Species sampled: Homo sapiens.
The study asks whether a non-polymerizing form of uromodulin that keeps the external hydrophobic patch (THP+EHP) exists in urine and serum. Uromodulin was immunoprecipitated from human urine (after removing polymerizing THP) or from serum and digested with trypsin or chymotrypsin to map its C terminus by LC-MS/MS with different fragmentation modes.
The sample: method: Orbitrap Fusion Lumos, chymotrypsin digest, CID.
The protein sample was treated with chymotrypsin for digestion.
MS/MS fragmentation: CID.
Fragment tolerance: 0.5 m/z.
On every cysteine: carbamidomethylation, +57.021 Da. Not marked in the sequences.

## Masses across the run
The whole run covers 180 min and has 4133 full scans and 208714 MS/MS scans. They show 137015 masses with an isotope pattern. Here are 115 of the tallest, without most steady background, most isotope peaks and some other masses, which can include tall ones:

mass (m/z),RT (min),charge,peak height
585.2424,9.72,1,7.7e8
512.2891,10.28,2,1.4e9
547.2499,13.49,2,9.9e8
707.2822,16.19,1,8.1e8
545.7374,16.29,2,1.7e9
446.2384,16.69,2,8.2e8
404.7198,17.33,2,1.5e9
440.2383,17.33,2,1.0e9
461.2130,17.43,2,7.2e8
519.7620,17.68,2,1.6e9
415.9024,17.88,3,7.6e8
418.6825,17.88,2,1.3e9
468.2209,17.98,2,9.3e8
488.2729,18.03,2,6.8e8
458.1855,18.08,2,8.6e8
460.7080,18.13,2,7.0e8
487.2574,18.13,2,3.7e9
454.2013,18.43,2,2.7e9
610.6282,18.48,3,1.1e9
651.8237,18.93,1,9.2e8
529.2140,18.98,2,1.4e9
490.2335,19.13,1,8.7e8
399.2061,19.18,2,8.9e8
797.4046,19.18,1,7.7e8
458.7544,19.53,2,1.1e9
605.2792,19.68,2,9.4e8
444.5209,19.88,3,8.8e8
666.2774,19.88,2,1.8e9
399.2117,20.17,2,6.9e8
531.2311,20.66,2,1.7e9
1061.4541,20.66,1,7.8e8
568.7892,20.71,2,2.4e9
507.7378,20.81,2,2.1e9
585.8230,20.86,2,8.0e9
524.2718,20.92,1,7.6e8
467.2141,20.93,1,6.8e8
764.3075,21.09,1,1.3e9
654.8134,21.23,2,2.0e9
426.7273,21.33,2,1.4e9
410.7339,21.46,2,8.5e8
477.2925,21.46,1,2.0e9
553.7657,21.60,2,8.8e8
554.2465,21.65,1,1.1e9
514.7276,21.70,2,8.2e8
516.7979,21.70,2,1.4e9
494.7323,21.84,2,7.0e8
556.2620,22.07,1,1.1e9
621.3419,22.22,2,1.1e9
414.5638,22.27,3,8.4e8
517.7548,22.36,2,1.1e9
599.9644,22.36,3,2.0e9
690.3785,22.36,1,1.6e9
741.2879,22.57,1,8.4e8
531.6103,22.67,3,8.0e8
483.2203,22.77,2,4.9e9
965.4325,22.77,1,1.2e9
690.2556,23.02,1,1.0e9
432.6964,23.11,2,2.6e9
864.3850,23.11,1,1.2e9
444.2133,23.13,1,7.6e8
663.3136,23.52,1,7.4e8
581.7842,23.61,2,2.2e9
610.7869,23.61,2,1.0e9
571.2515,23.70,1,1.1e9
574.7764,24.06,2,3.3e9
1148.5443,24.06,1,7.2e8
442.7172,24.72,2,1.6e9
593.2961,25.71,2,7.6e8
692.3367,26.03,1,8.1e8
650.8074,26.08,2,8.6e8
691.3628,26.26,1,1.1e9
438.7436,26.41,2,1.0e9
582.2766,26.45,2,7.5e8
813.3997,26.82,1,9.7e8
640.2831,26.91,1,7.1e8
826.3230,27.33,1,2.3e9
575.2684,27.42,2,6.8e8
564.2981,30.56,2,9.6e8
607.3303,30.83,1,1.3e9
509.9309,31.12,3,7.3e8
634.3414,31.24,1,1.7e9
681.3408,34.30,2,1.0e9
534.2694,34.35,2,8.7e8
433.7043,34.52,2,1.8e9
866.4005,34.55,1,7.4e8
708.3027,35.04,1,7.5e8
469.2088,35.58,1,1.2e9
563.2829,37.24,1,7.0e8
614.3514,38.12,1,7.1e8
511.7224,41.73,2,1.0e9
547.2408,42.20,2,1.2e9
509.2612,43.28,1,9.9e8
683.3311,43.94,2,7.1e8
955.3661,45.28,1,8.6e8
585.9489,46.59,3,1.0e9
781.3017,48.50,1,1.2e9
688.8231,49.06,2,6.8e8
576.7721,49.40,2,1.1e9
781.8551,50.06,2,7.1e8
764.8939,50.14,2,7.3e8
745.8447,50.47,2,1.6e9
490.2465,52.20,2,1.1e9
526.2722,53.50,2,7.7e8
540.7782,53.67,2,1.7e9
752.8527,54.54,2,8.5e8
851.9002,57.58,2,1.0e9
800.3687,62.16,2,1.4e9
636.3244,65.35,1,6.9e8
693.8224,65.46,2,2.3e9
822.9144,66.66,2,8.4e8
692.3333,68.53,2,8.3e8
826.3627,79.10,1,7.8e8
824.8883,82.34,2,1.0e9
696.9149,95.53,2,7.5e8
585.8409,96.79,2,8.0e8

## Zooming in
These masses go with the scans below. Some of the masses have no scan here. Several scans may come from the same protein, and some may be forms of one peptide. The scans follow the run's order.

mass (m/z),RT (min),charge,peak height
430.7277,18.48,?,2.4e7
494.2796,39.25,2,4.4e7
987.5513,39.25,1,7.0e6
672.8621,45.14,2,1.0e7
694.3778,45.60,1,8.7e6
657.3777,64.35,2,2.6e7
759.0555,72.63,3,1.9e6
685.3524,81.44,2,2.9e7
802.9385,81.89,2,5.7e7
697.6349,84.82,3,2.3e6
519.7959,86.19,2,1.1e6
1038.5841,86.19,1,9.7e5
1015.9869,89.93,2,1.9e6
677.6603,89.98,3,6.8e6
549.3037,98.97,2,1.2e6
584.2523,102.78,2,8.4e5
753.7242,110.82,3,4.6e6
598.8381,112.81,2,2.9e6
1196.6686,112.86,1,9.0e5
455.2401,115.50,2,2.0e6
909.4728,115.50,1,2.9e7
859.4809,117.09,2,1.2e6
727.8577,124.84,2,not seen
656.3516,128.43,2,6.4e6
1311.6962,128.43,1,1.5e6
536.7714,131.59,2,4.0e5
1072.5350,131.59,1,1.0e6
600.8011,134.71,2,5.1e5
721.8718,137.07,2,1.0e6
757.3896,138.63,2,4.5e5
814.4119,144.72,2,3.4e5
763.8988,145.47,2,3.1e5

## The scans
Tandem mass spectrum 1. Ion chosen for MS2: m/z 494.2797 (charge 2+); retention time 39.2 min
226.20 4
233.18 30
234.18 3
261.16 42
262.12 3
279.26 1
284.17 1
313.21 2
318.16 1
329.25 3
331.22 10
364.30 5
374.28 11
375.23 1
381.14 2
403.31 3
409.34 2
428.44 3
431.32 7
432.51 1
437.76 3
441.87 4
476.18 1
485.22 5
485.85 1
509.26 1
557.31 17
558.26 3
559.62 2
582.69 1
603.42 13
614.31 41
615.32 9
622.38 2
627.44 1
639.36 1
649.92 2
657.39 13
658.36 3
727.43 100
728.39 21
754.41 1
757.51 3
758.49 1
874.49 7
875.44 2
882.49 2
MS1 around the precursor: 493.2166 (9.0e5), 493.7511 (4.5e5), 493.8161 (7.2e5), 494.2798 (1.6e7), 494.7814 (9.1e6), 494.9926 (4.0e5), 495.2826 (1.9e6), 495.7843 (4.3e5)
First choice: IFLGPEPKS
Probability: 0.99
Source protein: Lysosomal alpha-glucosidase (GAA, P10253)
Ions assigned:
m/z 234.18: y2 +KS
m/z 331.22: y3 +P
m/z 557.31: y5 +PE
m/z 614.31: y6 +G
m/z 727.43: y7 +L
m/z 364.30: y7++
m/z 874.49: y8 +F
m/z 437.76: y8++
m/z 261.16: b2 +IF
m/z 374.28: b3 +L
m/z 431.32: b4 +G
m/z 657.39: b6 +PE
m/z 441.87: b8++ +PK
m/z 233.18: a2
m/z 403.31: a4
m/z 485.22: p-H2O++
m/z 375.23: b3 M+1
m/z 432.51: b4 M+1
m/z 558.26: y5 M+1
m/z 615.32: y6 M+1
m/z 658.36: b6 M+1
m/z 728.39: y7 M+1
m/z 875.44: y8 M+1

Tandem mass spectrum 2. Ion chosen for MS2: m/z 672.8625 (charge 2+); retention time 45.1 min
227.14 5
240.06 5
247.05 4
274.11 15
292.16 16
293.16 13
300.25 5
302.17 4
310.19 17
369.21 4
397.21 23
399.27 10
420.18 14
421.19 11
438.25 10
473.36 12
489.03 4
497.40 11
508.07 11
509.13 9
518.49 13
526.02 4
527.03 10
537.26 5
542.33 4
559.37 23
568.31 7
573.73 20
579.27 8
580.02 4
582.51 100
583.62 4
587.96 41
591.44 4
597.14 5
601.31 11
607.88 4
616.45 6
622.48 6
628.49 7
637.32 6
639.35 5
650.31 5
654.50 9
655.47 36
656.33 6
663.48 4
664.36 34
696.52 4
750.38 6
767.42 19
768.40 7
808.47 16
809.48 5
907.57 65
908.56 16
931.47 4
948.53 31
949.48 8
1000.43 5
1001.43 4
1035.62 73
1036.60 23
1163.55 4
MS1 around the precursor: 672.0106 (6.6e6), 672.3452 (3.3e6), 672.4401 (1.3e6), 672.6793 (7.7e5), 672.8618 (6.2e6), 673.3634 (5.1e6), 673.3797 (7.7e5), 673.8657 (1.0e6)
First choice: LGPEPKSVVQQY
Probability: 0.99
Source protein: Lysosomal alpha-glucosidase (GAA, P10253)
Ions assigned:
m/z 310.19: y2 +QY
m/z 438.25: y3 +Q
m/z 537.26: y4 +V
m/z 948.53: y8
m/z 587.96: y10++ +PE
m/z 616.45: y11++ +G
m/z 397.21: b4
m/z 622.48: b6 +PK
m/z 808.47: b8 +SV
m/z 907.57: b9 +V
m/z 1035.62: b10 +Q
m/z 518.49: b10++
m/z 1163.55: b11 +Q
m/z 582.51: b11++
m/z 292.16: y2-H2O
m/z 420.18: y3-H2O
m/z 931.47: y8-NH3
m/z 369.21: a4
m/z 664.36: p-H2O++
m/z 809.48: b8 M+1
m/z 908.56: b9 M+1
m/z 949.48: y8 M+1
m/z 1036.60: b10 M+1

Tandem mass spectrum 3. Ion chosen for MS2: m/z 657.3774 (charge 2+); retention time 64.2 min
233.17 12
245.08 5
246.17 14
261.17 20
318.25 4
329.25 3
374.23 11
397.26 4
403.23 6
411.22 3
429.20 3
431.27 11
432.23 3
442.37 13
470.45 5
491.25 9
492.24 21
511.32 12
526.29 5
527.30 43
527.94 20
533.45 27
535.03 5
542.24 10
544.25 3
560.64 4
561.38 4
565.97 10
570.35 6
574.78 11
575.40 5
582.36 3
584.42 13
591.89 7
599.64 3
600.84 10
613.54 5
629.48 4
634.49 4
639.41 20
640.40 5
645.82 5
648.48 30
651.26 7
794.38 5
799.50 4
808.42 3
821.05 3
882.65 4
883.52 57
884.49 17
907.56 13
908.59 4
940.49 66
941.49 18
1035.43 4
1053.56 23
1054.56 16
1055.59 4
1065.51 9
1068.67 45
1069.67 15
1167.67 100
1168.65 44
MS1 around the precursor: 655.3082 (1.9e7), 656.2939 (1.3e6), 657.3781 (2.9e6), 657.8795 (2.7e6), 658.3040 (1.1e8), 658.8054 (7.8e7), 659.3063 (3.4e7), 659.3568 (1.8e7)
Relative to scan 1, the neutral mass is about 326.20 Da heavier. Shared peaks include scan 1's b2, b3 and b4. Moved by the same mass, divided by the ion's charge: that scan's y5 to 883.52 (y8 here), y6 to 940.49 (y9 here), y7 to 1053.56 (y10 here), y7++ to 527.30 (y10++ here), y8++ to 600.84 (y11++ here).
First choice: IFLGPEPKSVVQ
Probability: 0.99
Source protein: Lysosomal alpha-glucosidase (GAA, P10253)
Ions assigned:
m/z 246.17: y2 +VQ
m/z 432.23: y4 +SV
m/z 329.25: y6++ +PK
m/z 883.52: y8 +PE
m/z 442.37: y8++
m/z 940.49: y9 +G
m/z 1053.56: y10 +L
m/z 527.30: y10++
m/z 600.84: y11++ +F
m/z 261.17: b2 +IF
m/z 374.23: b3 +L
m/z 431.27: b4 +G
m/z 882.65: b8
m/z 1068.67: b10 +SV
m/z 1167.67: b11 +V
m/z 584.42: b11++
m/z 542.24: y5-H2O
m/z 511.32: b5-NH3
m/z 233.17: a2
m/z 403.23: a4
m/z 639.41: y6-H2O or b6-H2O
m/z 648.48: p-H2O++
m/z 884.49: y8 M+1
m/z 941.49: y9 M+1
m/z 1054.56: y10 M+1
m/z 1069.67: b10 M+1
m/z 1168.65: b11 M+1

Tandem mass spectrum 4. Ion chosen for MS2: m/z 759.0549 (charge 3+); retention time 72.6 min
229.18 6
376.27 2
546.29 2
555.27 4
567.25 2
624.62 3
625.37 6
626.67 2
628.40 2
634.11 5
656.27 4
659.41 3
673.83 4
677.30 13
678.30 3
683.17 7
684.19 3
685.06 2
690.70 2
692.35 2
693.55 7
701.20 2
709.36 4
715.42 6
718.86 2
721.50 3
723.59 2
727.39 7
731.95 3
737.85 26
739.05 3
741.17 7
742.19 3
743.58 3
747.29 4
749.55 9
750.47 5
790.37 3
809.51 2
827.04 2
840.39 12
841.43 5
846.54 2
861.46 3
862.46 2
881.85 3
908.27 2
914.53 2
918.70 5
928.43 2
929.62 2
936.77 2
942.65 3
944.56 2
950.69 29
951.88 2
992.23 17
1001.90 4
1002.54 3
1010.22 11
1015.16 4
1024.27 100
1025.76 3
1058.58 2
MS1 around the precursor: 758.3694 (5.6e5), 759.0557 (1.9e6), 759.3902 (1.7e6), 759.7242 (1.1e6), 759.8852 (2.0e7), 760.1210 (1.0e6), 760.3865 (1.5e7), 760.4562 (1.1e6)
First choice: SSTAITRQVVEN[Deamidated]M[Oxidation]TRAHFPL
Probability: 0.55
Not ruled out: SSTAITRQ[Deamidated]VVENM[Oxidation]TRAHFPL, probability 0.15
Source protein: Lysosomal alpha-glucosidase (GAA, P10253), if the peptide is right
Ions assigned, taking the likeliest candidate:
m/z 229.18: y2 +PL
m/z 376.27: y3 +F
m/z 944.56: b9
m/z 950.69: b17++
m/z 1024.27: b18++ +F

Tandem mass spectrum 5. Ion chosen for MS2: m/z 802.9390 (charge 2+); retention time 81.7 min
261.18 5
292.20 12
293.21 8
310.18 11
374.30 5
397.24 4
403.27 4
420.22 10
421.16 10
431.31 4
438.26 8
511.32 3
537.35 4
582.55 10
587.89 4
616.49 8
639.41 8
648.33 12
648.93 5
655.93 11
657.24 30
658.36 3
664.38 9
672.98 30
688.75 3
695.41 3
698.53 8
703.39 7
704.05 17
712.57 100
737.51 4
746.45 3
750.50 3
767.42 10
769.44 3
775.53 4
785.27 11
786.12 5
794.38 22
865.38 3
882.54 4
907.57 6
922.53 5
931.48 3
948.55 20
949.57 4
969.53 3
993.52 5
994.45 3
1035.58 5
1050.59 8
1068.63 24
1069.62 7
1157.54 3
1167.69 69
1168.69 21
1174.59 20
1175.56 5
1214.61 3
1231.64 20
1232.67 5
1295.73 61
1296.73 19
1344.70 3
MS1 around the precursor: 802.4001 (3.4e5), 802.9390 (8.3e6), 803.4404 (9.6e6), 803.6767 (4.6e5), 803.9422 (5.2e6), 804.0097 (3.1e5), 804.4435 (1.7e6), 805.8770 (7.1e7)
Relative to scan 2, this peptide measures about 260.15 Da heavier. Recurring here: scan 2's y2, y3, y4, y8, y10++ and y11++. Moved by the same mass: that scan's b4 to 657.24 (b6 here), b6 to 882.54 (b8 here), b8 to 1068.63 (b10 here), b9 to 1167.69 (b11 here), b10 to 1295.73 (b12 here).
First choice: IFLGPEPKSVVQQY
Probability: 0.99
Source protein: Lysosomal alpha-glucosidase (GAA, P10253)
Ions assigned:
m/z 310.18: y2 +QY
m/z 438.26: y3 +Q
m/z 537.35: y4 +V
m/z 948.55: y8
m/z 1174.59: y10 +PE
m/z 587.89: y10++
m/z 1231.64: y11 +G
m/z 616.49: y11++
m/z 1344.70: y12 +L
m/z 672.98: y12++
m/z 746.45: y13++ +F
m/z 261.18: b2 +IF
m/z 374.30: b3 +L
m/z 431.31: b4 +G
m/z 657.24: b6 +PE
m/z 882.54: b8 +PK
m/z 969.53: b9 +S
m/z 1068.63: b10 +V
m/z 1167.69: b11 +V
m/z 1295.73: b12 +Q
m/z 648.33: b12++
m/z 712.57: b13++ +Q
m/z 292.20: y2-H2O
m/z 420.22: y3-H2O
m/z 931.48: y8-NH3
m/z 1157.54: y10-NH3
m/z 1214.61: y11-NH3
m/z 511.32: b5-NH3
m/z 639.41: b6-H2O
m/z 1050.59: b10-H2O
m/z 403.27: a4
m/z 658.36: b6 M+1
m/z 949.57: y8 M+1
m/z 1069.62: b10 M+1
m/z 1168.69: b11 M+1
m/z 1175.56: y10 M+1
m/z 1232.67: y11 M+1
m/z 1296.73: b12 M+1

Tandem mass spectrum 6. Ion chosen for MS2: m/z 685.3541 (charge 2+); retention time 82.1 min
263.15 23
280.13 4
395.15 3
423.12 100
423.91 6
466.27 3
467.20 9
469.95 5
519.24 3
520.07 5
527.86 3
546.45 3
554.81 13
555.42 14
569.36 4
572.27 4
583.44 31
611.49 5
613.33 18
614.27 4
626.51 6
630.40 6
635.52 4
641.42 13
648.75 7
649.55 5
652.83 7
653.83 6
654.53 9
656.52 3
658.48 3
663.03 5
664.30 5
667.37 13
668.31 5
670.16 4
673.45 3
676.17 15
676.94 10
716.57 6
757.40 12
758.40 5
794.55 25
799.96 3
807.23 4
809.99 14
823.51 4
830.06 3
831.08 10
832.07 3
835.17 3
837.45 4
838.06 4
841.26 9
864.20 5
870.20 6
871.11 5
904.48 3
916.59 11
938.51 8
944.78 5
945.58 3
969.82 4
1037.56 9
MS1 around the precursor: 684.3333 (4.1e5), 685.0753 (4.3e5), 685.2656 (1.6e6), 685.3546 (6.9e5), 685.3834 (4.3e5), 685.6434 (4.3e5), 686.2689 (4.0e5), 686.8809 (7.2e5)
First choice: TRAHFPLDVQW
Probability: 0.99
Source protein: Lysosomal alpha-glucosidase (GAA, P10253)
Ions assigned:
m/z 757.40: y6
m/z 904.48: y7 +F
m/z 466.27: b4
m/z 613.33: b5 +F
m/z 823.51: b7 +PL
m/z 938.51: b8 +D
m/z 1037.56: b9 +V
m/z 583.44: b10++ +Q
m/z 676.17: p-H2O++
m/z 614.27: b5 M+1
m/z 758.40: y6 M+1

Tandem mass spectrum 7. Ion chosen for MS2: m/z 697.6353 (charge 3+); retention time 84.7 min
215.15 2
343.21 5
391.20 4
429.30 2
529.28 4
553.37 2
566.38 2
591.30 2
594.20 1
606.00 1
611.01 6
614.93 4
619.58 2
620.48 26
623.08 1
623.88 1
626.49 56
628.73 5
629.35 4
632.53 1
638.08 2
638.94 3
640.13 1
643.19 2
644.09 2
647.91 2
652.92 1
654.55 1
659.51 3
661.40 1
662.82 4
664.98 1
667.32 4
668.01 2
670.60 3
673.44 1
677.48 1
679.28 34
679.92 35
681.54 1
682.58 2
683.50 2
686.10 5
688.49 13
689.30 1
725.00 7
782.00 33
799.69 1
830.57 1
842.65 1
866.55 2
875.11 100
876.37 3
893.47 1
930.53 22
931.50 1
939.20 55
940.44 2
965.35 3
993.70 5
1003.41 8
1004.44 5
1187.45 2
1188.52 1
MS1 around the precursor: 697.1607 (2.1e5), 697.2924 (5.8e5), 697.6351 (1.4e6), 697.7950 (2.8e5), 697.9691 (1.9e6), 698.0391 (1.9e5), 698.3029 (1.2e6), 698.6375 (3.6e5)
First choice: DVQWNDLDYM[Oxidation]DSRRDF
Probability: 0.99
Source protein: Lysosomal alpha-glucosidase (GAA, P10253)
Ions assigned:
m/z 553.37: y8++
m/z 611.01: y9++ +D
m/z 667.32: y10++ +L
m/z 725.00: y11++ +D
m/z 782.00: y12++ +N
m/z 875.11: y13++ +W
m/z 939.20: y14++ +Q
m/z 626.49: y14+++
m/z 215.15: b2 +DV
m/z 343.21: b3 +Q
m/z 529.28: b4 +W
m/z 620.48: y14-H2O+++
m/z 566.38: b9-H2O++

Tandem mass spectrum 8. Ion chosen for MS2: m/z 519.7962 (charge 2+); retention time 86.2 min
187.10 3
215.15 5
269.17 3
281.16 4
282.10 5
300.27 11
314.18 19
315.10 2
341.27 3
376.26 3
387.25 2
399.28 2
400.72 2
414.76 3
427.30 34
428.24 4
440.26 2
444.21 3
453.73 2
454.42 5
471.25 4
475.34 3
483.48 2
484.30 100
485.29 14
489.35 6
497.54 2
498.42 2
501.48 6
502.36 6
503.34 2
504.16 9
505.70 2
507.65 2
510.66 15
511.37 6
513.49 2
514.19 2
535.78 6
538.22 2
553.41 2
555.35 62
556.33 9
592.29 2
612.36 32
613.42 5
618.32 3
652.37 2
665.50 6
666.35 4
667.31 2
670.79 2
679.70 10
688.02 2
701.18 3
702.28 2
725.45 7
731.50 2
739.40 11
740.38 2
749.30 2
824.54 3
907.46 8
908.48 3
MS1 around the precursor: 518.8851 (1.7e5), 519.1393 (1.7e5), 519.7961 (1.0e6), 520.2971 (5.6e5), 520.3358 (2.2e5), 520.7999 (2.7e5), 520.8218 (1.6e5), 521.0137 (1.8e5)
First choice: DVVLQPSPAL
Probability: 0.99
Source protein: Lysosomal alpha-glucosidase (GAA, P10253)
Ions assigned:
m/z 300.27: y3 +PAL
m/z 387.25: y4 +S
m/z 484.30: y5 +P
m/z 612.36: y6 +Q
m/z 725.45: y7 +L
m/z 824.54: y8 +V
m/z 215.15: b2 +DV
m/z 314.18: b3 +V
m/z 427.30: b4 +L
m/z 555.35: b5 +Q
m/z 652.37: b6 +P
m/z 739.40: b7 +S
m/z 907.46: b9 +PA
m/z 538.22: b5-NH3
m/z 187.10: a2
m/z 510.66: p-H2O++
m/z 428.24: b4 M+1
m/z 485.29: y5 M+1
m/z 556.33: b5 M+1
m/z 613.42: y6 M+1
m/z 740.38: b7 M+1
m/z 908.48: b9 M+1

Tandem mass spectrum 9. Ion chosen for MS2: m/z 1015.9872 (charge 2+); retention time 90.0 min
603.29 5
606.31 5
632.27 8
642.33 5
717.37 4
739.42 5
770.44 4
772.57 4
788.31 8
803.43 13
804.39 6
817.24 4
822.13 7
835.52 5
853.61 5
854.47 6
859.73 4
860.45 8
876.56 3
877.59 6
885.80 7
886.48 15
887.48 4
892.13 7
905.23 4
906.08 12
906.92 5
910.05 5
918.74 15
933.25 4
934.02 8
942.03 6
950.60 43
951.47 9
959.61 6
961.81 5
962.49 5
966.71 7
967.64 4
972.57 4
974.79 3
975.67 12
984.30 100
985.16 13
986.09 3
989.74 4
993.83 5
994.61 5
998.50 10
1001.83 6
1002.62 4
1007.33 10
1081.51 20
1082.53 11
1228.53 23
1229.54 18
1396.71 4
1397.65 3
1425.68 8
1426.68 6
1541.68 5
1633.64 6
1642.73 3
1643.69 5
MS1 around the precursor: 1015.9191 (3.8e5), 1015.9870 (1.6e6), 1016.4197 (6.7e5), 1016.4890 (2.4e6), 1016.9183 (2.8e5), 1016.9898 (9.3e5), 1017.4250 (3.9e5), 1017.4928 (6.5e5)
First choice: TFNKDGFRDFPAM[Oxidation]VQEL
Probability: 0.99
Source protein: Lysosomal alpha-glucosidase (GAA, P10253)
Ions assigned:
m/z 803.43: y7
m/z 950.60: y8 +F
m/z 1425.68: y12
m/z 892.13: y15++ +NKD
m/z 606.31: b5
m/z 1081.51: b9
m/z 1228.53: b10 +F
m/z 1396.71: b12 +PA
m/z 1642.73: b14 +M[Oxidation]V
m/z 1007.33: p-H2O++
m/z 804.39: y7 M+1
m/z 951.47: y8 M+1
m/z 1082.53: b9 M+1
m/z 1229.54: b10 M+1
m/z 1397.65: b12 M+1
m/z 1426.68: y12 M+1

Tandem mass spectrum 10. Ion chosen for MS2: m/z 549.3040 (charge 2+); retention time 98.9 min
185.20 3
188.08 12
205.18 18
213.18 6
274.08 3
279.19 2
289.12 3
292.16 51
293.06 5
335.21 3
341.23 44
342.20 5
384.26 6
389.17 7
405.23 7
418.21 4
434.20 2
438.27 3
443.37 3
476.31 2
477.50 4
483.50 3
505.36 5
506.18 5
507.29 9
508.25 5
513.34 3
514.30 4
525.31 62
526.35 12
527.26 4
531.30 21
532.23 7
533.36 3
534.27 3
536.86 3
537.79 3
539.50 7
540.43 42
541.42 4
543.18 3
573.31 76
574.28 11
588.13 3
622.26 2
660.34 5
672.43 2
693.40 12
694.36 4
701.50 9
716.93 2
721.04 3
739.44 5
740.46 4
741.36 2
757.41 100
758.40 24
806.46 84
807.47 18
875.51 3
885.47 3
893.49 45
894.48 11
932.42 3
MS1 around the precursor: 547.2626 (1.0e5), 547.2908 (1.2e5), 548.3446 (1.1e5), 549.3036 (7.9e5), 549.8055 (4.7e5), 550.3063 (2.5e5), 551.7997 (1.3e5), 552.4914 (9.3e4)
First choice: VLQPSPALSW
Probability: 0.99
Source protein: Lysosomal alpha-glucosidase (GAA, P10253)
Ions assigned:
m/z 205.18: y1 +W
m/z 292.16: y2 +S
m/z 405.23: y3 +L
m/z 476.31: y4 +A
m/z 573.31: y5 +P
m/z 660.34: y6 +S
m/z 757.41: y7 +P
m/z 885.47: y8 +Q
m/z 213.18: b2 +VL
m/z 341.23: b3 +Q
m/z 438.27: b4 +P
m/z 525.31: b5 +S
m/z 693.40: b7 +PA
m/z 806.46: b8 +L
m/z 893.49: b9 +S
m/z 188.08: y1-NH3
m/z 274.08: y2-H2O
m/z 739.44: y7-H2O
m/z 507.29: b5-H2O
m/z 875.51: b9-H2O
m/z 185.20: a2
m/z 540.43: p-H2O++
m/z 526.35: b5 M+1
m/z 574.28: y5 M+1
m/z 694.36: b7 M+1
m/z 758.40: y7 M+1
m/z 807.47: b8 M+1
m/z 894.48: b9 M+1

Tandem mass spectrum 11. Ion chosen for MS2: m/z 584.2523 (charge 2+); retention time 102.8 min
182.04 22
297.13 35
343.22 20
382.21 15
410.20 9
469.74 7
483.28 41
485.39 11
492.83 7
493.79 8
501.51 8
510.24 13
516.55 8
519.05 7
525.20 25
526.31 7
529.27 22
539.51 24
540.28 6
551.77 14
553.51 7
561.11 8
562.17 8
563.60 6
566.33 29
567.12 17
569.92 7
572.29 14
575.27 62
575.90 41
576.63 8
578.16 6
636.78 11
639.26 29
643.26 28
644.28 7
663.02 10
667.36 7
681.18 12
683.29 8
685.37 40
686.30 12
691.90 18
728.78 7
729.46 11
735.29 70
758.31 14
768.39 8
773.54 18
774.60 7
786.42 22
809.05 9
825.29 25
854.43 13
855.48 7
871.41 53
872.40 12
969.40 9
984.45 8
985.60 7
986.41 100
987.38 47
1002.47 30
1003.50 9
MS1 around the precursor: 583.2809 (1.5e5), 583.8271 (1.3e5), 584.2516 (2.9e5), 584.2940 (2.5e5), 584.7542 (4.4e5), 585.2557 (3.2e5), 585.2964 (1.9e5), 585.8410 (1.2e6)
First choice: DVQWNDLDY
Probability: 0.99
Source protein: Lysosomal alpha-glucosidase (GAA, P10253)
Ions assigned:
m/z 182.04: y1 +Y
m/z 297.13: y2 +D
m/z 410.20: y3 +L
m/z 525.20: y4 +D
m/z 639.26: y5 +N
m/z 825.29: y6 +W
m/z 343.22: b3 +DVQ
m/z 529.27: b4 +W
m/z 643.26: b5 +N
m/z 758.31: b6 +D
m/z 871.41: b7 +L
m/z 986.41: b8 +D
m/z 854.43: b7-NH3
m/z 969.40: b8-NH3
m/z 575.27: p-H2O++
m/z 526.31: y4 M+1
m/z 644.28: b5 M+1
m/z 855.48: b7-NH3 M+1
m/z 872.40: b7 M+1
m/z 987.38: b8 M+1

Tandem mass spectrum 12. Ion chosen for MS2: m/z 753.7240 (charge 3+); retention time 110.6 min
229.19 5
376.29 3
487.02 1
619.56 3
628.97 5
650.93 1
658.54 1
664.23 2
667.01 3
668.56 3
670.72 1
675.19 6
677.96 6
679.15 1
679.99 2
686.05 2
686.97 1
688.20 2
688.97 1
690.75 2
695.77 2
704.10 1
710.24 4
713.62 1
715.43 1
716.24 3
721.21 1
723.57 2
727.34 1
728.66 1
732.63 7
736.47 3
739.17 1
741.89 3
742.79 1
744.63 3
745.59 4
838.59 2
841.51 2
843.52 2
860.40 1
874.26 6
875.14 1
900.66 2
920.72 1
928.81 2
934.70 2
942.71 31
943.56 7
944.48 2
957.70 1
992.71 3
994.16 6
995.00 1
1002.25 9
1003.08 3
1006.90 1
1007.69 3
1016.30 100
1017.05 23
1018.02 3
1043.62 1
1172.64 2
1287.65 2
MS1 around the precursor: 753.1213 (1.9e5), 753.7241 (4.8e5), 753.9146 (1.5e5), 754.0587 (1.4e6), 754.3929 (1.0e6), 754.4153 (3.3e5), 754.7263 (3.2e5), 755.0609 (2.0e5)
First choice: SSTAITRQVVEN[Deamidated]MTRAHFPL
Probability: 0.98
Source protein: Lysosomal alpha-glucosidase (GAA, P10253)
Ions assigned:
m/z 229.19: y2 +PL
m/z 376.29: y3 +F
m/z 841.51: y7
m/z 900.66: y15++
m/z 992.71: y17++ +AI
m/z 695.77: y18+++ +T
m/z 838.59: b15++
m/z 874.26: b16++ +A
m/z 942.71: b17++ +H
m/z 1016.30: b18++ +F

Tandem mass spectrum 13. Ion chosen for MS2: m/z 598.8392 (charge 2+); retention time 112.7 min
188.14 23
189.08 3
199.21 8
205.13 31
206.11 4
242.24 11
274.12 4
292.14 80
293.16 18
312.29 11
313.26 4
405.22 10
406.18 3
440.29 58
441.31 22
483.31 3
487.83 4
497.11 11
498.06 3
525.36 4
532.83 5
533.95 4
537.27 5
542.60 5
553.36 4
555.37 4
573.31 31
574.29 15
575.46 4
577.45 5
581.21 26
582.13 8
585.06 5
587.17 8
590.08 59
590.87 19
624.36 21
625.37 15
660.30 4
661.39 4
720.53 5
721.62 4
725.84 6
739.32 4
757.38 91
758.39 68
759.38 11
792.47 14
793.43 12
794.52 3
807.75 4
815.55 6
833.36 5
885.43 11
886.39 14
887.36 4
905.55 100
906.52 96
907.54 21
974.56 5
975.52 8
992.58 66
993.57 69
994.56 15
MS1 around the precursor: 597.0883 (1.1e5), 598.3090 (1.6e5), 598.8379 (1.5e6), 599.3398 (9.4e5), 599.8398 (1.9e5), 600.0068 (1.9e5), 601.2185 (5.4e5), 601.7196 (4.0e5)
Compared with scan 10, the neutral mass is about 99.07 Da heavier. Shared peaks include that scan's y1, y2, y3, y5, y6, y7 and y8. Shifted by that mass: scan 10's b2 to 312.29 (b3 here), b3 to 440.29 (b4 here), b4 to 537.27 (b5 here), b5 to 624.36 (b6 here), b7 to 792.47 (b8 here).
First choice: VVLQPSPALSW
Probability: 0.99
Source protein: Lysosomal alpha-glucosidase (GAA, P10253)
Ions assigned:
m/z 205.13: y1 +W
m/z 292.14: y2 +S
m/z 405.22: y3 +L
m/z 573.31: y5 +PA
m/z 660.30: y6 +S
m/z 757.38: y7 +P
m/z 885.43: y8 +Q
m/z 199.21: b2 +VV
m/z 312.29: b3 +L
m/z 440.29: b4 +Q
m/z 537.27: b5 +P
m/z 624.36: b6 +S
m/z 792.47: b8 +PA
m/z 905.55: b9 +L
m/z 992.58: b10 +S
m/z 274.12: y2-H2O
m/z 555.37: y5-H2O
m/z 739.32: y7-H2O
m/z 974.56: b10-H2O
m/z 975.52: b10-NH3
m/z 590.08: p-H2O++
m/z 406.18: y3 M+1
m/z 441.31: b4 M+1
m/z 574.29: y5 M+1

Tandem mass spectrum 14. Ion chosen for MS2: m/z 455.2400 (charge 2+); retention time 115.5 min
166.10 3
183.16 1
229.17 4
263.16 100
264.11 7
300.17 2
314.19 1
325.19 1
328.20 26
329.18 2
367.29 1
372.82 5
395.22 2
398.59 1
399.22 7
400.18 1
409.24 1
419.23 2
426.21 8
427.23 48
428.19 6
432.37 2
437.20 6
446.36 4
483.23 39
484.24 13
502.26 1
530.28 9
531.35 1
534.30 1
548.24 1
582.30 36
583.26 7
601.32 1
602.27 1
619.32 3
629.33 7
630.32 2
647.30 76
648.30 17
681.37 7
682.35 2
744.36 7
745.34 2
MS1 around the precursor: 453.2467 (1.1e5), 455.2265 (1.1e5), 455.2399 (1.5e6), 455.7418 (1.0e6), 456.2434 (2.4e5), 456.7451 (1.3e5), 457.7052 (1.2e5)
First choice: LDVVGYPF
Probability: 0.99
Source protein: Lysosomal alpha-glucosidase (GAA, P10253)
Ions assigned:
m/z 166.10: y1 +F
m/z 263.16: y2 +P
m/z 426.21: y3 +Y
m/z 483.23: y4 +G
m/z 582.30: y5 +V
m/z 681.37: y6 +V
m/z 229.17: b2 +LD
m/z 328.20: b3 +V
m/z 427.23: b4 +V
m/z 647.30: b6 +GY
m/z 744.36: b7 +P
m/z 629.33: b6-H2O
m/z 300.17: a3
m/z 399.22: a4
m/z 619.32: a6
m/z 446.36: p-H2O++
m/z 428.19: b4 M+1
m/z 583.26: y5 M+1
m/z 630.32: b6-H2O M+1
m/z 648.30: b6 M+1
m/z 682.35: y6 M+1
m/z 745.34: b7 M+1

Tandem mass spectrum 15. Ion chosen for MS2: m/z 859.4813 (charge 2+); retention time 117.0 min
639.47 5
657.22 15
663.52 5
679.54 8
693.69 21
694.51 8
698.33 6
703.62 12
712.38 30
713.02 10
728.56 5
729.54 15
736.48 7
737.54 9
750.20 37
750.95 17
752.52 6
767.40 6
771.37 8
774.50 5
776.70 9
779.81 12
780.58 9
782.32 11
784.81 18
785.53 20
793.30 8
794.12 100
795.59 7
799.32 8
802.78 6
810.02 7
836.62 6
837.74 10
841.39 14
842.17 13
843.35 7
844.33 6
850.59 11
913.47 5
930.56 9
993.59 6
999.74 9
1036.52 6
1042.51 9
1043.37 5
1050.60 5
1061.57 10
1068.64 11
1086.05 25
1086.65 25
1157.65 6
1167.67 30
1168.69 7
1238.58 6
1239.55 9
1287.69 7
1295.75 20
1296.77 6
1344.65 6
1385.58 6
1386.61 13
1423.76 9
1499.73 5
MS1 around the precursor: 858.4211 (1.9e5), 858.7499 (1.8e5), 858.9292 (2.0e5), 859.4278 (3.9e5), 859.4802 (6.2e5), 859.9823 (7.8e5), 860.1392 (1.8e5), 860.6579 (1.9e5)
Compared with scan 5, this peptide measures about 113.08 Da heavier. Shared peaks include that scan's b6, b10, b11, b12 and b13++. Shifted by that mass, divided by the ion's charge: that scan's y8 to 1061.57 (y9 here), y10 to 1287.69 (y11 here), y11 to 1344.65 (y12 here), y12++ to 729.54 (y13++ here).
First choice: IFLGPEPKSVVQQYL
Probability: 0.99
Source protein: Lysosomal alpha-glucosidase (GAA, P10253)
Ions assigned:
m/z 1061.57: y9
m/z 1287.69: y11 +PE
m/z 1344.65: y12 +G
m/z 729.54: y13++ +L
m/z 657.22: b6
m/z 1068.64: b10
m/z 1167.67: b11 +V
m/z 1295.75: b12 +Q
m/z 1423.76: b13 +Q
m/z 712.38: b13++
m/z 736.48: b7-H2O
m/z 1050.60: b10-H2O
m/z 794.12: b14++ or y14-H2O++
m/z 850.59: p-H2O++
m/z 1168.69: b11 M+1
m/z 1296.77: b12 M+1

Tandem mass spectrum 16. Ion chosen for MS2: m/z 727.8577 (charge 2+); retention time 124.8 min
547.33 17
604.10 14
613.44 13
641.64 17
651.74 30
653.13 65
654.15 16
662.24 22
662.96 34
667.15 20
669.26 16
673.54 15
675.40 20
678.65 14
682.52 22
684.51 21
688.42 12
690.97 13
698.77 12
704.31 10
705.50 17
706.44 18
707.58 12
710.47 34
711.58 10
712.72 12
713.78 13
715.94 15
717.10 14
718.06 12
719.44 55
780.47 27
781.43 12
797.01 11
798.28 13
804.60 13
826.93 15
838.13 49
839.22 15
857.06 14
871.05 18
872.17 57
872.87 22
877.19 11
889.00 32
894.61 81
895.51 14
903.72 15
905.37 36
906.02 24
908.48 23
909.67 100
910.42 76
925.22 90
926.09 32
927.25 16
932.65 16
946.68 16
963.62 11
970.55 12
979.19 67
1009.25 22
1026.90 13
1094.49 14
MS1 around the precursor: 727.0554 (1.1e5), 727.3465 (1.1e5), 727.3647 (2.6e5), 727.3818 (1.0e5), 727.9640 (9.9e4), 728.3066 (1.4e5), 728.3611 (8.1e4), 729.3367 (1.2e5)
First choice: AHFPLDVQWNDL
Probability: 0.45
Source protein: Lysosomal alpha-glucosidase (GAA, P10253), if the peptide is right
Ions assigned:
m/z 547.33: y4
m/z 675.40: y5 +Q
m/z 780.47: b7
m/z 908.48: b8 +Q
m/z 1094.49: b9 +W
m/z 781.43: b7 M+1

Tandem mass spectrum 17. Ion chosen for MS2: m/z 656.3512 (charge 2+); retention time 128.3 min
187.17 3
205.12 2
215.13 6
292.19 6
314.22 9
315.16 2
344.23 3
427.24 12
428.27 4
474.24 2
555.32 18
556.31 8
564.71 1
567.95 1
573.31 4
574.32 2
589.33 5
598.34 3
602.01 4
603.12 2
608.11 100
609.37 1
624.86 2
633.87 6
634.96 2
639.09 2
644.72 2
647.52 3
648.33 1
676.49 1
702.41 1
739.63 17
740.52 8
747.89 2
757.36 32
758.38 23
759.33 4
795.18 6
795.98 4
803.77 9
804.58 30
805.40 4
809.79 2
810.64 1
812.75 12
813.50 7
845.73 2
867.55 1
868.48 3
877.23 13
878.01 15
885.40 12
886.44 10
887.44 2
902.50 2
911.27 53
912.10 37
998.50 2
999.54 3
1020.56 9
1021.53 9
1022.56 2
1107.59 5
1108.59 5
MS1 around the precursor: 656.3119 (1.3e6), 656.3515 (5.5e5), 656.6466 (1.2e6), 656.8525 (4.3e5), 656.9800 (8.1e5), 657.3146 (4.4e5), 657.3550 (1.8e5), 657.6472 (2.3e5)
Against scan 13, this peptide measures about 115.02 Da heavier. The peaks in common include that scan's y1, y2, y5, y7 and y8. Moved by the same mass: that scan's b2 to 314.22 (b3 here), b3 to 427.24 (b4 here), b4 to 555.32 (b5 here), b9 to 1020.56 (b10 here), b10 to 1107.59 (b11 here).
First choice: DVVLQPSPALSW
Probability: 0.99
Source protein: Lysosomal alpha-glucosidase (GAA, P10253)
Ions assigned:
m/z 205.12: y1 +W
m/z 292.19: y2 +S
m/z 573.31: y5 +PAL
m/z 757.36: y7 +PS
m/z 885.40: y8 +Q
m/z 215.13: b2 +DV
m/z 314.22: b3 +V
m/z 427.24: b4 +L
m/z 555.32: b5 +Q
m/z 1020.56: b10
m/z 1107.59: b11 +S
m/z 868.48: y8-NH3
m/z 647.52: p-H2O++
m/z 428.27: b4 M+1
m/z 574.32: y5 M+1

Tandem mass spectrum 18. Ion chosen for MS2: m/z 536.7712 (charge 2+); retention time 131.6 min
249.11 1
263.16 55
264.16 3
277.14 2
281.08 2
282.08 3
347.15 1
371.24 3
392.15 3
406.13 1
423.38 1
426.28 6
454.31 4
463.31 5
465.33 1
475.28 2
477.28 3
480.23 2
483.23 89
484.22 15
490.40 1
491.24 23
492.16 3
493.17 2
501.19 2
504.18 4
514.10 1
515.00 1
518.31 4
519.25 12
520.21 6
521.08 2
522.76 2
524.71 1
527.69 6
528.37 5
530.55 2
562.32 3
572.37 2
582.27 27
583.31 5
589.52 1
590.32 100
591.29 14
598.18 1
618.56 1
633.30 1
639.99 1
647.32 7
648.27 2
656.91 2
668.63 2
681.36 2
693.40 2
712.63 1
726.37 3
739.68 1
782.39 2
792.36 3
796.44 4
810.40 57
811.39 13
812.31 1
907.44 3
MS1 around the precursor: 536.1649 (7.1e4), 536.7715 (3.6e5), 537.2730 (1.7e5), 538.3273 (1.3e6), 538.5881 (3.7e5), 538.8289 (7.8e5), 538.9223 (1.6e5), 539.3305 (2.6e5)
Compared with scan 14, the neutral mass is about 163.06 Da heavier. Shared peaks include that scan's y2, y3, y4 and y5. Shifted by that mass: scan 14's b2 to 392.15 (b3 here), b3 to 491.24 (b4 here), b4 to 590.32 (b5 here), b6 to 810.40 (b7 here), b7 to 907.44 (b8 here).
First choice: YLDVVGYPF
Probability: 0.99
Source protein: Lysosomal alpha-glucosidase (GAA, P10253)
Ions assigned:
m/z 263.16: y2 +PF
m/z 426.28: y3 +Y
m/z 483.23: y4 +G
m/z 582.27: y5 +V
m/z 796.44: y7 +DV
m/z 392.15: b3 +YLD
m/z 491.24: b4 +V
m/z 590.32: b5 +V
m/z 647.32: b6 +G
m/z 810.40: b7 +Y
m/z 907.44: b8 +P
m/z 792.36: b7-H2O
m/z 463.31: a4
m/z 562.32: a5
m/z 782.39: a7
m/z 484.22: y4 M+1
m/z 492.16: b4 M+1
m/z 583.31: y5 M+1
m/z 591.29: b5 M+1
m/z 648.27: b6 M+1
m/z 811.39: b7 M+1

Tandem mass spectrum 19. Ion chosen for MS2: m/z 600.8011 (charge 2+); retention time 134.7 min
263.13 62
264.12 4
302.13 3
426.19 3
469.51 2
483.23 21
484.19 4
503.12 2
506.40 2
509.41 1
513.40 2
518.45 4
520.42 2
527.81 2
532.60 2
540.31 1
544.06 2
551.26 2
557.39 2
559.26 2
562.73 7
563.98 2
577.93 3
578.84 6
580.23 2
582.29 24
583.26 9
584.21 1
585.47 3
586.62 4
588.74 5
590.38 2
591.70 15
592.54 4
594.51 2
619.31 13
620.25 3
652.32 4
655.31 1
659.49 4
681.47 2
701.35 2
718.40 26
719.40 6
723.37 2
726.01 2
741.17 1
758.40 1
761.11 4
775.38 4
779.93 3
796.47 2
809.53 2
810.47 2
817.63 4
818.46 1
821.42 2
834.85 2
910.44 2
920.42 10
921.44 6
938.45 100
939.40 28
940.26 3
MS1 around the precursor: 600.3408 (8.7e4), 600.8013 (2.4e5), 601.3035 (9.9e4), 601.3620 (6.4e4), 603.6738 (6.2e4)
Against scan 18, this peptide measures about 128.06 Da heavier. The peaks in common include scan 18's y2, y3, y4, y5 and y7. Shifted by that mass: that scan's b4 to 619.31 (b5 here), b5 to 718.40 (b6 here), b6 to 775.38 (b7 here), b7 to 938.45 (b8 here).
First choice: QYLDVVGYPF
Probability: 0.99
Source protein: Lysosomal alpha-glucosidase (GAA, P10253)
Ions assigned:
m/z 263.13: y2 +PF
m/z 426.19: y3 +Y
m/z 483.23: y4 +G
m/z 582.29: y5 +V
m/z 681.47: y6 +V
m/z 796.47: y7 +D
m/z 619.31: b5
m/z 718.40: b6 +V
m/z 775.38: b7 +G
m/z 938.45: b8 +Y
m/z 701.35: b6-NH3
m/z 920.42: b8-H2O
m/z 591.70: p-H2O++
m/z 484.19: y4 M+1
m/z 583.26: y5 M+1
m/z 620.25: b5 M+1
m/z 719.40: b6 M+1
m/z 939.40: b8 M+1

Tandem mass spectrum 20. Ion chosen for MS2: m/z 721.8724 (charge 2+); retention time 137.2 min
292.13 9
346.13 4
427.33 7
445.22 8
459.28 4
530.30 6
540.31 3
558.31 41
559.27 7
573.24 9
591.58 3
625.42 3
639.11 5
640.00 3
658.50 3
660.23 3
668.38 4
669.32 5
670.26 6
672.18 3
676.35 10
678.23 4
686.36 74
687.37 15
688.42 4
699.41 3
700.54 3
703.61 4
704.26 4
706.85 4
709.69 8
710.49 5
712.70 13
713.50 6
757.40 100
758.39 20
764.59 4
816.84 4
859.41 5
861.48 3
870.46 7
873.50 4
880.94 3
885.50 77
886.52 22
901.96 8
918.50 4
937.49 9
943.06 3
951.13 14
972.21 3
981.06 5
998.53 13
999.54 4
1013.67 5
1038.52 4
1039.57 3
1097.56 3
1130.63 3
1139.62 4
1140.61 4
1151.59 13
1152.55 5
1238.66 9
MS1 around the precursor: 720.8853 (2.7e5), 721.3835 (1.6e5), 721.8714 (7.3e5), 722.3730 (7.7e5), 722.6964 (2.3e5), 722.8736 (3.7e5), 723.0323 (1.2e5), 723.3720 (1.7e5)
Relative to scan 17, this peptide measures about 131.04 Da heavier. The peaks in common include that scan's y2, y5, y7 and y8. Shifted by that mass: that scan's b2 to 346.13 (b3 here), b3 to 445.22 (b4 here), b4 to 558.31 (b5 here), b5 to 686.36 (b6 here), b10 to 1151.59 (b11 here).
First choice: MDVVLQPSPALSW
Probability: 0.99
Source protein: Lysosomal alpha-glucosidase (GAA, P10253)
Ions assigned:
m/z 292.13: y2 +SW
m/z 573.24: y5 +PAL
m/z 757.40: y7 +PS
m/z 885.50: y8 +Q
m/z 998.53: y9 +L
m/z 1097.56: y10 +V
m/z 346.13: b3 +MDV
m/z 445.22: b4 +V
m/z 558.31: b5 +L
m/z 686.36: b6 +Q
m/z 870.46: b8 +PS
m/z 1038.52: b10 +PA
m/z 1151.59: b11 +L
m/z 1238.66: b12 +S
m/z 459.28: y4-NH3
m/z 427.33: b4-H2O
m/z 540.31: b5-H2O
m/z 668.38: b6-H2O
m/z 669.32: b6-NH3
m/z 530.30: a5
m/z 712.70: p-H2O++
m/z 559.27: b5 M+1
m/z 687.37: b6 M+1
m/z 758.39: y7 M+1
m/z 886.52: y8 M+1
m/z 999.54: y9 M+1
m/z 1039.57: b10 M+1
m/z 1152.55: b11 M+1

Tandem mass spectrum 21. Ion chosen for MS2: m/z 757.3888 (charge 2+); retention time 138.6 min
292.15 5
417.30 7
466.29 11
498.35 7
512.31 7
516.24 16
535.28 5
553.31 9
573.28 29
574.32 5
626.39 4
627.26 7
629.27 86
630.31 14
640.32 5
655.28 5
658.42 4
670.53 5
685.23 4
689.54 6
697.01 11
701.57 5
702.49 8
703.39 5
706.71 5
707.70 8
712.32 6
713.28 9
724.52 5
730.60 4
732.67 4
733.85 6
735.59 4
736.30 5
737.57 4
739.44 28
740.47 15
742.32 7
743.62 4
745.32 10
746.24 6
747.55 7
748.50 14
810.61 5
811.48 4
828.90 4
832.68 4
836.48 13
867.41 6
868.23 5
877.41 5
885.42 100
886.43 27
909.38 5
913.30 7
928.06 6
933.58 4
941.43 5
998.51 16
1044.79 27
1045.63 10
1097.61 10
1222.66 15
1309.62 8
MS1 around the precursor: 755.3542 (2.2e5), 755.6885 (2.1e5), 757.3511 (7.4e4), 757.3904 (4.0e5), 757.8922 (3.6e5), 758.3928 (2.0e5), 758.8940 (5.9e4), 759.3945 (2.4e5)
Against scan 20, the neutral mass is about 71.03 Da heavier. The peaks in common include scan 20's y2, y5, y8, y9 and y10. Shifted by that mass: that scan's b3 to 417.30 (b4 here), b4 to 516.24 (b5 here), b5 to 629.27 (b6 here), b8 to 941.43 (b9 here), b11 to 1222.66 (b12 here).
First choice: AMDVVLQPSPALSW
Probability: 0.90
Source protein: Lysosomal alpha-glucosidase (GAA, P10253)
Ions assigned:
m/z 292.15: y2 +SW
m/z 573.28: y5 +PAL
m/z 885.42: y8 +QPS
m/z 998.51: y9 +L
m/z 1097.61: y10 +V
m/z 417.30: b4
m/z 516.24: b5 +V
m/z 629.27: b6 +L
m/z 941.43: b9 +QPS
m/z 1222.66: b12 +PAL
m/z 1309.62: b13 +S
m/z 867.41: y8-H2O
m/z 498.35: b5-H2O
m/z 836.48: b8-H2O
m/z 739.44: b7-H2O or y7-H2O
m/z 748.50: p-H2O++
m/z 574.32: y5 M+1
m/z 630.31: b6 M+1
m/z 886.43: y8 M+1

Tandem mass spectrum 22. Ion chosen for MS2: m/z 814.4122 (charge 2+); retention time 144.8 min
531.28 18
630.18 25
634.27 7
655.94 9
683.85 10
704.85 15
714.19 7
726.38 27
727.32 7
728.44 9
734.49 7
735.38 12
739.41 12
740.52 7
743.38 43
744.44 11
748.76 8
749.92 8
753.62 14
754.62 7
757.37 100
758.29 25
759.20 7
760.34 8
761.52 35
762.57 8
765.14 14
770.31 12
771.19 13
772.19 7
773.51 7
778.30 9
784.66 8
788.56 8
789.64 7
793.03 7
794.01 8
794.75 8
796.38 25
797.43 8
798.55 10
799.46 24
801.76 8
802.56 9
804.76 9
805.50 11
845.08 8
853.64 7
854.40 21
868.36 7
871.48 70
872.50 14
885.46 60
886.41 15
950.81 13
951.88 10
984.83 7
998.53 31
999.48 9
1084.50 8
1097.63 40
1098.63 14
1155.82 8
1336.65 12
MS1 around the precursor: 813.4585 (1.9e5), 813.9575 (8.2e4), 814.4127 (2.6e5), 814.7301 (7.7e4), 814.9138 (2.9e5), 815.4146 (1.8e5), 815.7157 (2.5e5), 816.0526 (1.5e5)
Compared with scan 21, the neutral mass is about 114.05 Da heavier. Recurring here: that scan's y8, y9 and y10. Shifted by that mass: that scan's b4 to 531.28 (b5 here), b5 to 630.18 (b6 here), b6 to 743.38 (b7 here), b12 to 1336.65 (b13 here).
First choice: NAMDVVLQPSPALSW
Probability: 0.90
Source protein: Lysosomal alpha-glucosidase (GAA, P10253)
Ions assigned:
m/z 757.37: y7
m/z 885.46: y8 +Q
m/z 998.53: y9 +L
m/z 1097.63: y10 +V
m/z 531.28: b5
m/z 630.18: b6 +V
m/z 743.38: b7 +L
m/z 871.48: b8 +Q
m/z 1336.65: b13
m/z 739.41: y7-H2O
m/z 868.36: y8-NH3
m/z 726.38: b7-NH3
m/z 854.40: b8-NH3
m/z 805.50: p-H2O++
m/z 727.32: b7-NH3 M+1
m/z 740.52: y7-H2O M+1
m/z 744.44: b7 M+1
m/z 758.29: y7 M+1
m/z 872.50: b8 M+1
m/z 886.41: y8 M+1
m/z 999.48: y9 M+1
m/z 1098.63: y10 M+1

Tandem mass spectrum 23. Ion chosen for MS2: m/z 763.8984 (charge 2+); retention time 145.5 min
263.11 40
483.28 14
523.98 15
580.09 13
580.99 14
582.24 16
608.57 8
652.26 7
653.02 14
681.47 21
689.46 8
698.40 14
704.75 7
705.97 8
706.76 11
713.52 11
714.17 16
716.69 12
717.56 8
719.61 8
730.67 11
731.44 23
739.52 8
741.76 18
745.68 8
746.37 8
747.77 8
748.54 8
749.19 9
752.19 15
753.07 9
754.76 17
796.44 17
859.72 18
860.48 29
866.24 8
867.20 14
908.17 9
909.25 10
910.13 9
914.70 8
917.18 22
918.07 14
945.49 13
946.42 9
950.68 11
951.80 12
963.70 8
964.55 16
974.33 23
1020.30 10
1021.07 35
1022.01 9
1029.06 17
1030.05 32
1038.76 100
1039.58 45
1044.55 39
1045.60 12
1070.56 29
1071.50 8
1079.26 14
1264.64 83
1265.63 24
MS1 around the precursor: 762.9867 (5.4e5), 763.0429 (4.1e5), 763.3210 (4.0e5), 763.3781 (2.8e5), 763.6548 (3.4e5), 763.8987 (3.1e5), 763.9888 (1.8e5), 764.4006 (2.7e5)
Compared with scan 19, this peptide measures about 326.19 Da heavier. The peaks in common include scan 19's y2, y4, y5, y6 and y7. Moved by the same mass: scan 19's b5 to 945.49 (b8 here), b6 to 1044.55 (b9 here), b8 to 1264.64 (b11 here).
First choice: VVQQYLDVVGYPF
Probability: 0.99
Source protein: Lysosomal alpha-glucosidase (GAA, P10253)
Ions assigned:
m/z 263.11: y2 +PF
m/z 483.28: y4 +GY
m/z 582.24: y5 +V
m/z 681.47: y6 +V
m/z 796.44: y7 +D
m/z 731.44: b6
m/z 945.49: b8 +DV
m/z 1044.55: b9 +V
m/z 1264.64: b11 +GY
m/z 754.76: p-H2O++
m/z 946.42: b8 M+1
m/z 1045.60: b9 M+1
m/z 1265.63: b11 M+1

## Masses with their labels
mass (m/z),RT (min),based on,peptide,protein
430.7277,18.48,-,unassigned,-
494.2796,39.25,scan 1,IFLGPEPKS,GAA
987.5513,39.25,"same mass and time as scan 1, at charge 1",IFLGPEPKS,GAA
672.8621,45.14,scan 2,LGPEPKSVVQQY,GAA
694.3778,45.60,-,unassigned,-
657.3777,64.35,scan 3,IFLGPEPKSVVQ,GAA
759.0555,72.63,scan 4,SSTAITRQVVEN[Deamidated]M[Oxidation]TRAHFPL (uncertain),"GAA, if the peptide is right"
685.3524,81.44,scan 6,TRAHFPLDVQW,GAA
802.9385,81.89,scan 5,IFLGPEPKSVVQQY,GAA
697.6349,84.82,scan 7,DVQWNDLDYM[Oxidation]DSRRDF,GAA
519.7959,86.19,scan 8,DVVLQPSPAL,GAA
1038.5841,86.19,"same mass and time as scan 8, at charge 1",DVVLQPSPAL,GAA
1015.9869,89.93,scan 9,TFNKDGFRDFPAM[Oxidation]VQEL,GAA
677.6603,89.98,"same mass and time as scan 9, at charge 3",TFNKDGFRDFPAM[Oxidation]VQEL,GAA
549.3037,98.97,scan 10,VLQPSPALSW,GAA
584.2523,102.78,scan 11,DVQWNDLDY,GAA
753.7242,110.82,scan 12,SSTAITRQVVEN[Deamidated]MTRAHFPL,GAA
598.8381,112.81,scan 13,VVLQPSPALSW,GAA
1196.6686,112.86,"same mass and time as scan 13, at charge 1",VVLQPSPALSW,GAA
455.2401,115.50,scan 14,LDVVGYPF,GAA
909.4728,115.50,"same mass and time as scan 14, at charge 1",LDVVGYPF,GAA
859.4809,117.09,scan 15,IFLGPEPKSVVQQYL,GAA
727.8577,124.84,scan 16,AHFPLDVQWNDL (only a guess),"GAA, if the peptide is right"
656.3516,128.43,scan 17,DVVLQPSPALSW,GAA
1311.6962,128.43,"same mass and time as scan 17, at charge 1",DVVLQPSPALSW,GAA
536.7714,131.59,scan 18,YLDVVGYPF,GAA
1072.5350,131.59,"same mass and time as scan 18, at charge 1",YLDVVGYPF,GAA
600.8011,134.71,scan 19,QYLDVVGYPF,GAA
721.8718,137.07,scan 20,MDVVLQPSPALSW,GAA
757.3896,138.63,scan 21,AMDVVLQPSPALSW,GAA
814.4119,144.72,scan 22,NAMDVVLQPSPALSW,GAA
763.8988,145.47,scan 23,VVQQYLDVVGYPF,GAA

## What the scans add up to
- Scans 1, 2, 3, 5, 6, 7, 8, 9, 10, 11, 12, 13, 14, 15, 17, 18, 19, 20, 21, 22 and 23: 21 peptides of Lysosomal alpha-glucosidase (GAA, P10253). These scans cover residues 316-330, 341-362 and 379-431 of its 952 residues. Scans 4 and 16 may belong here too.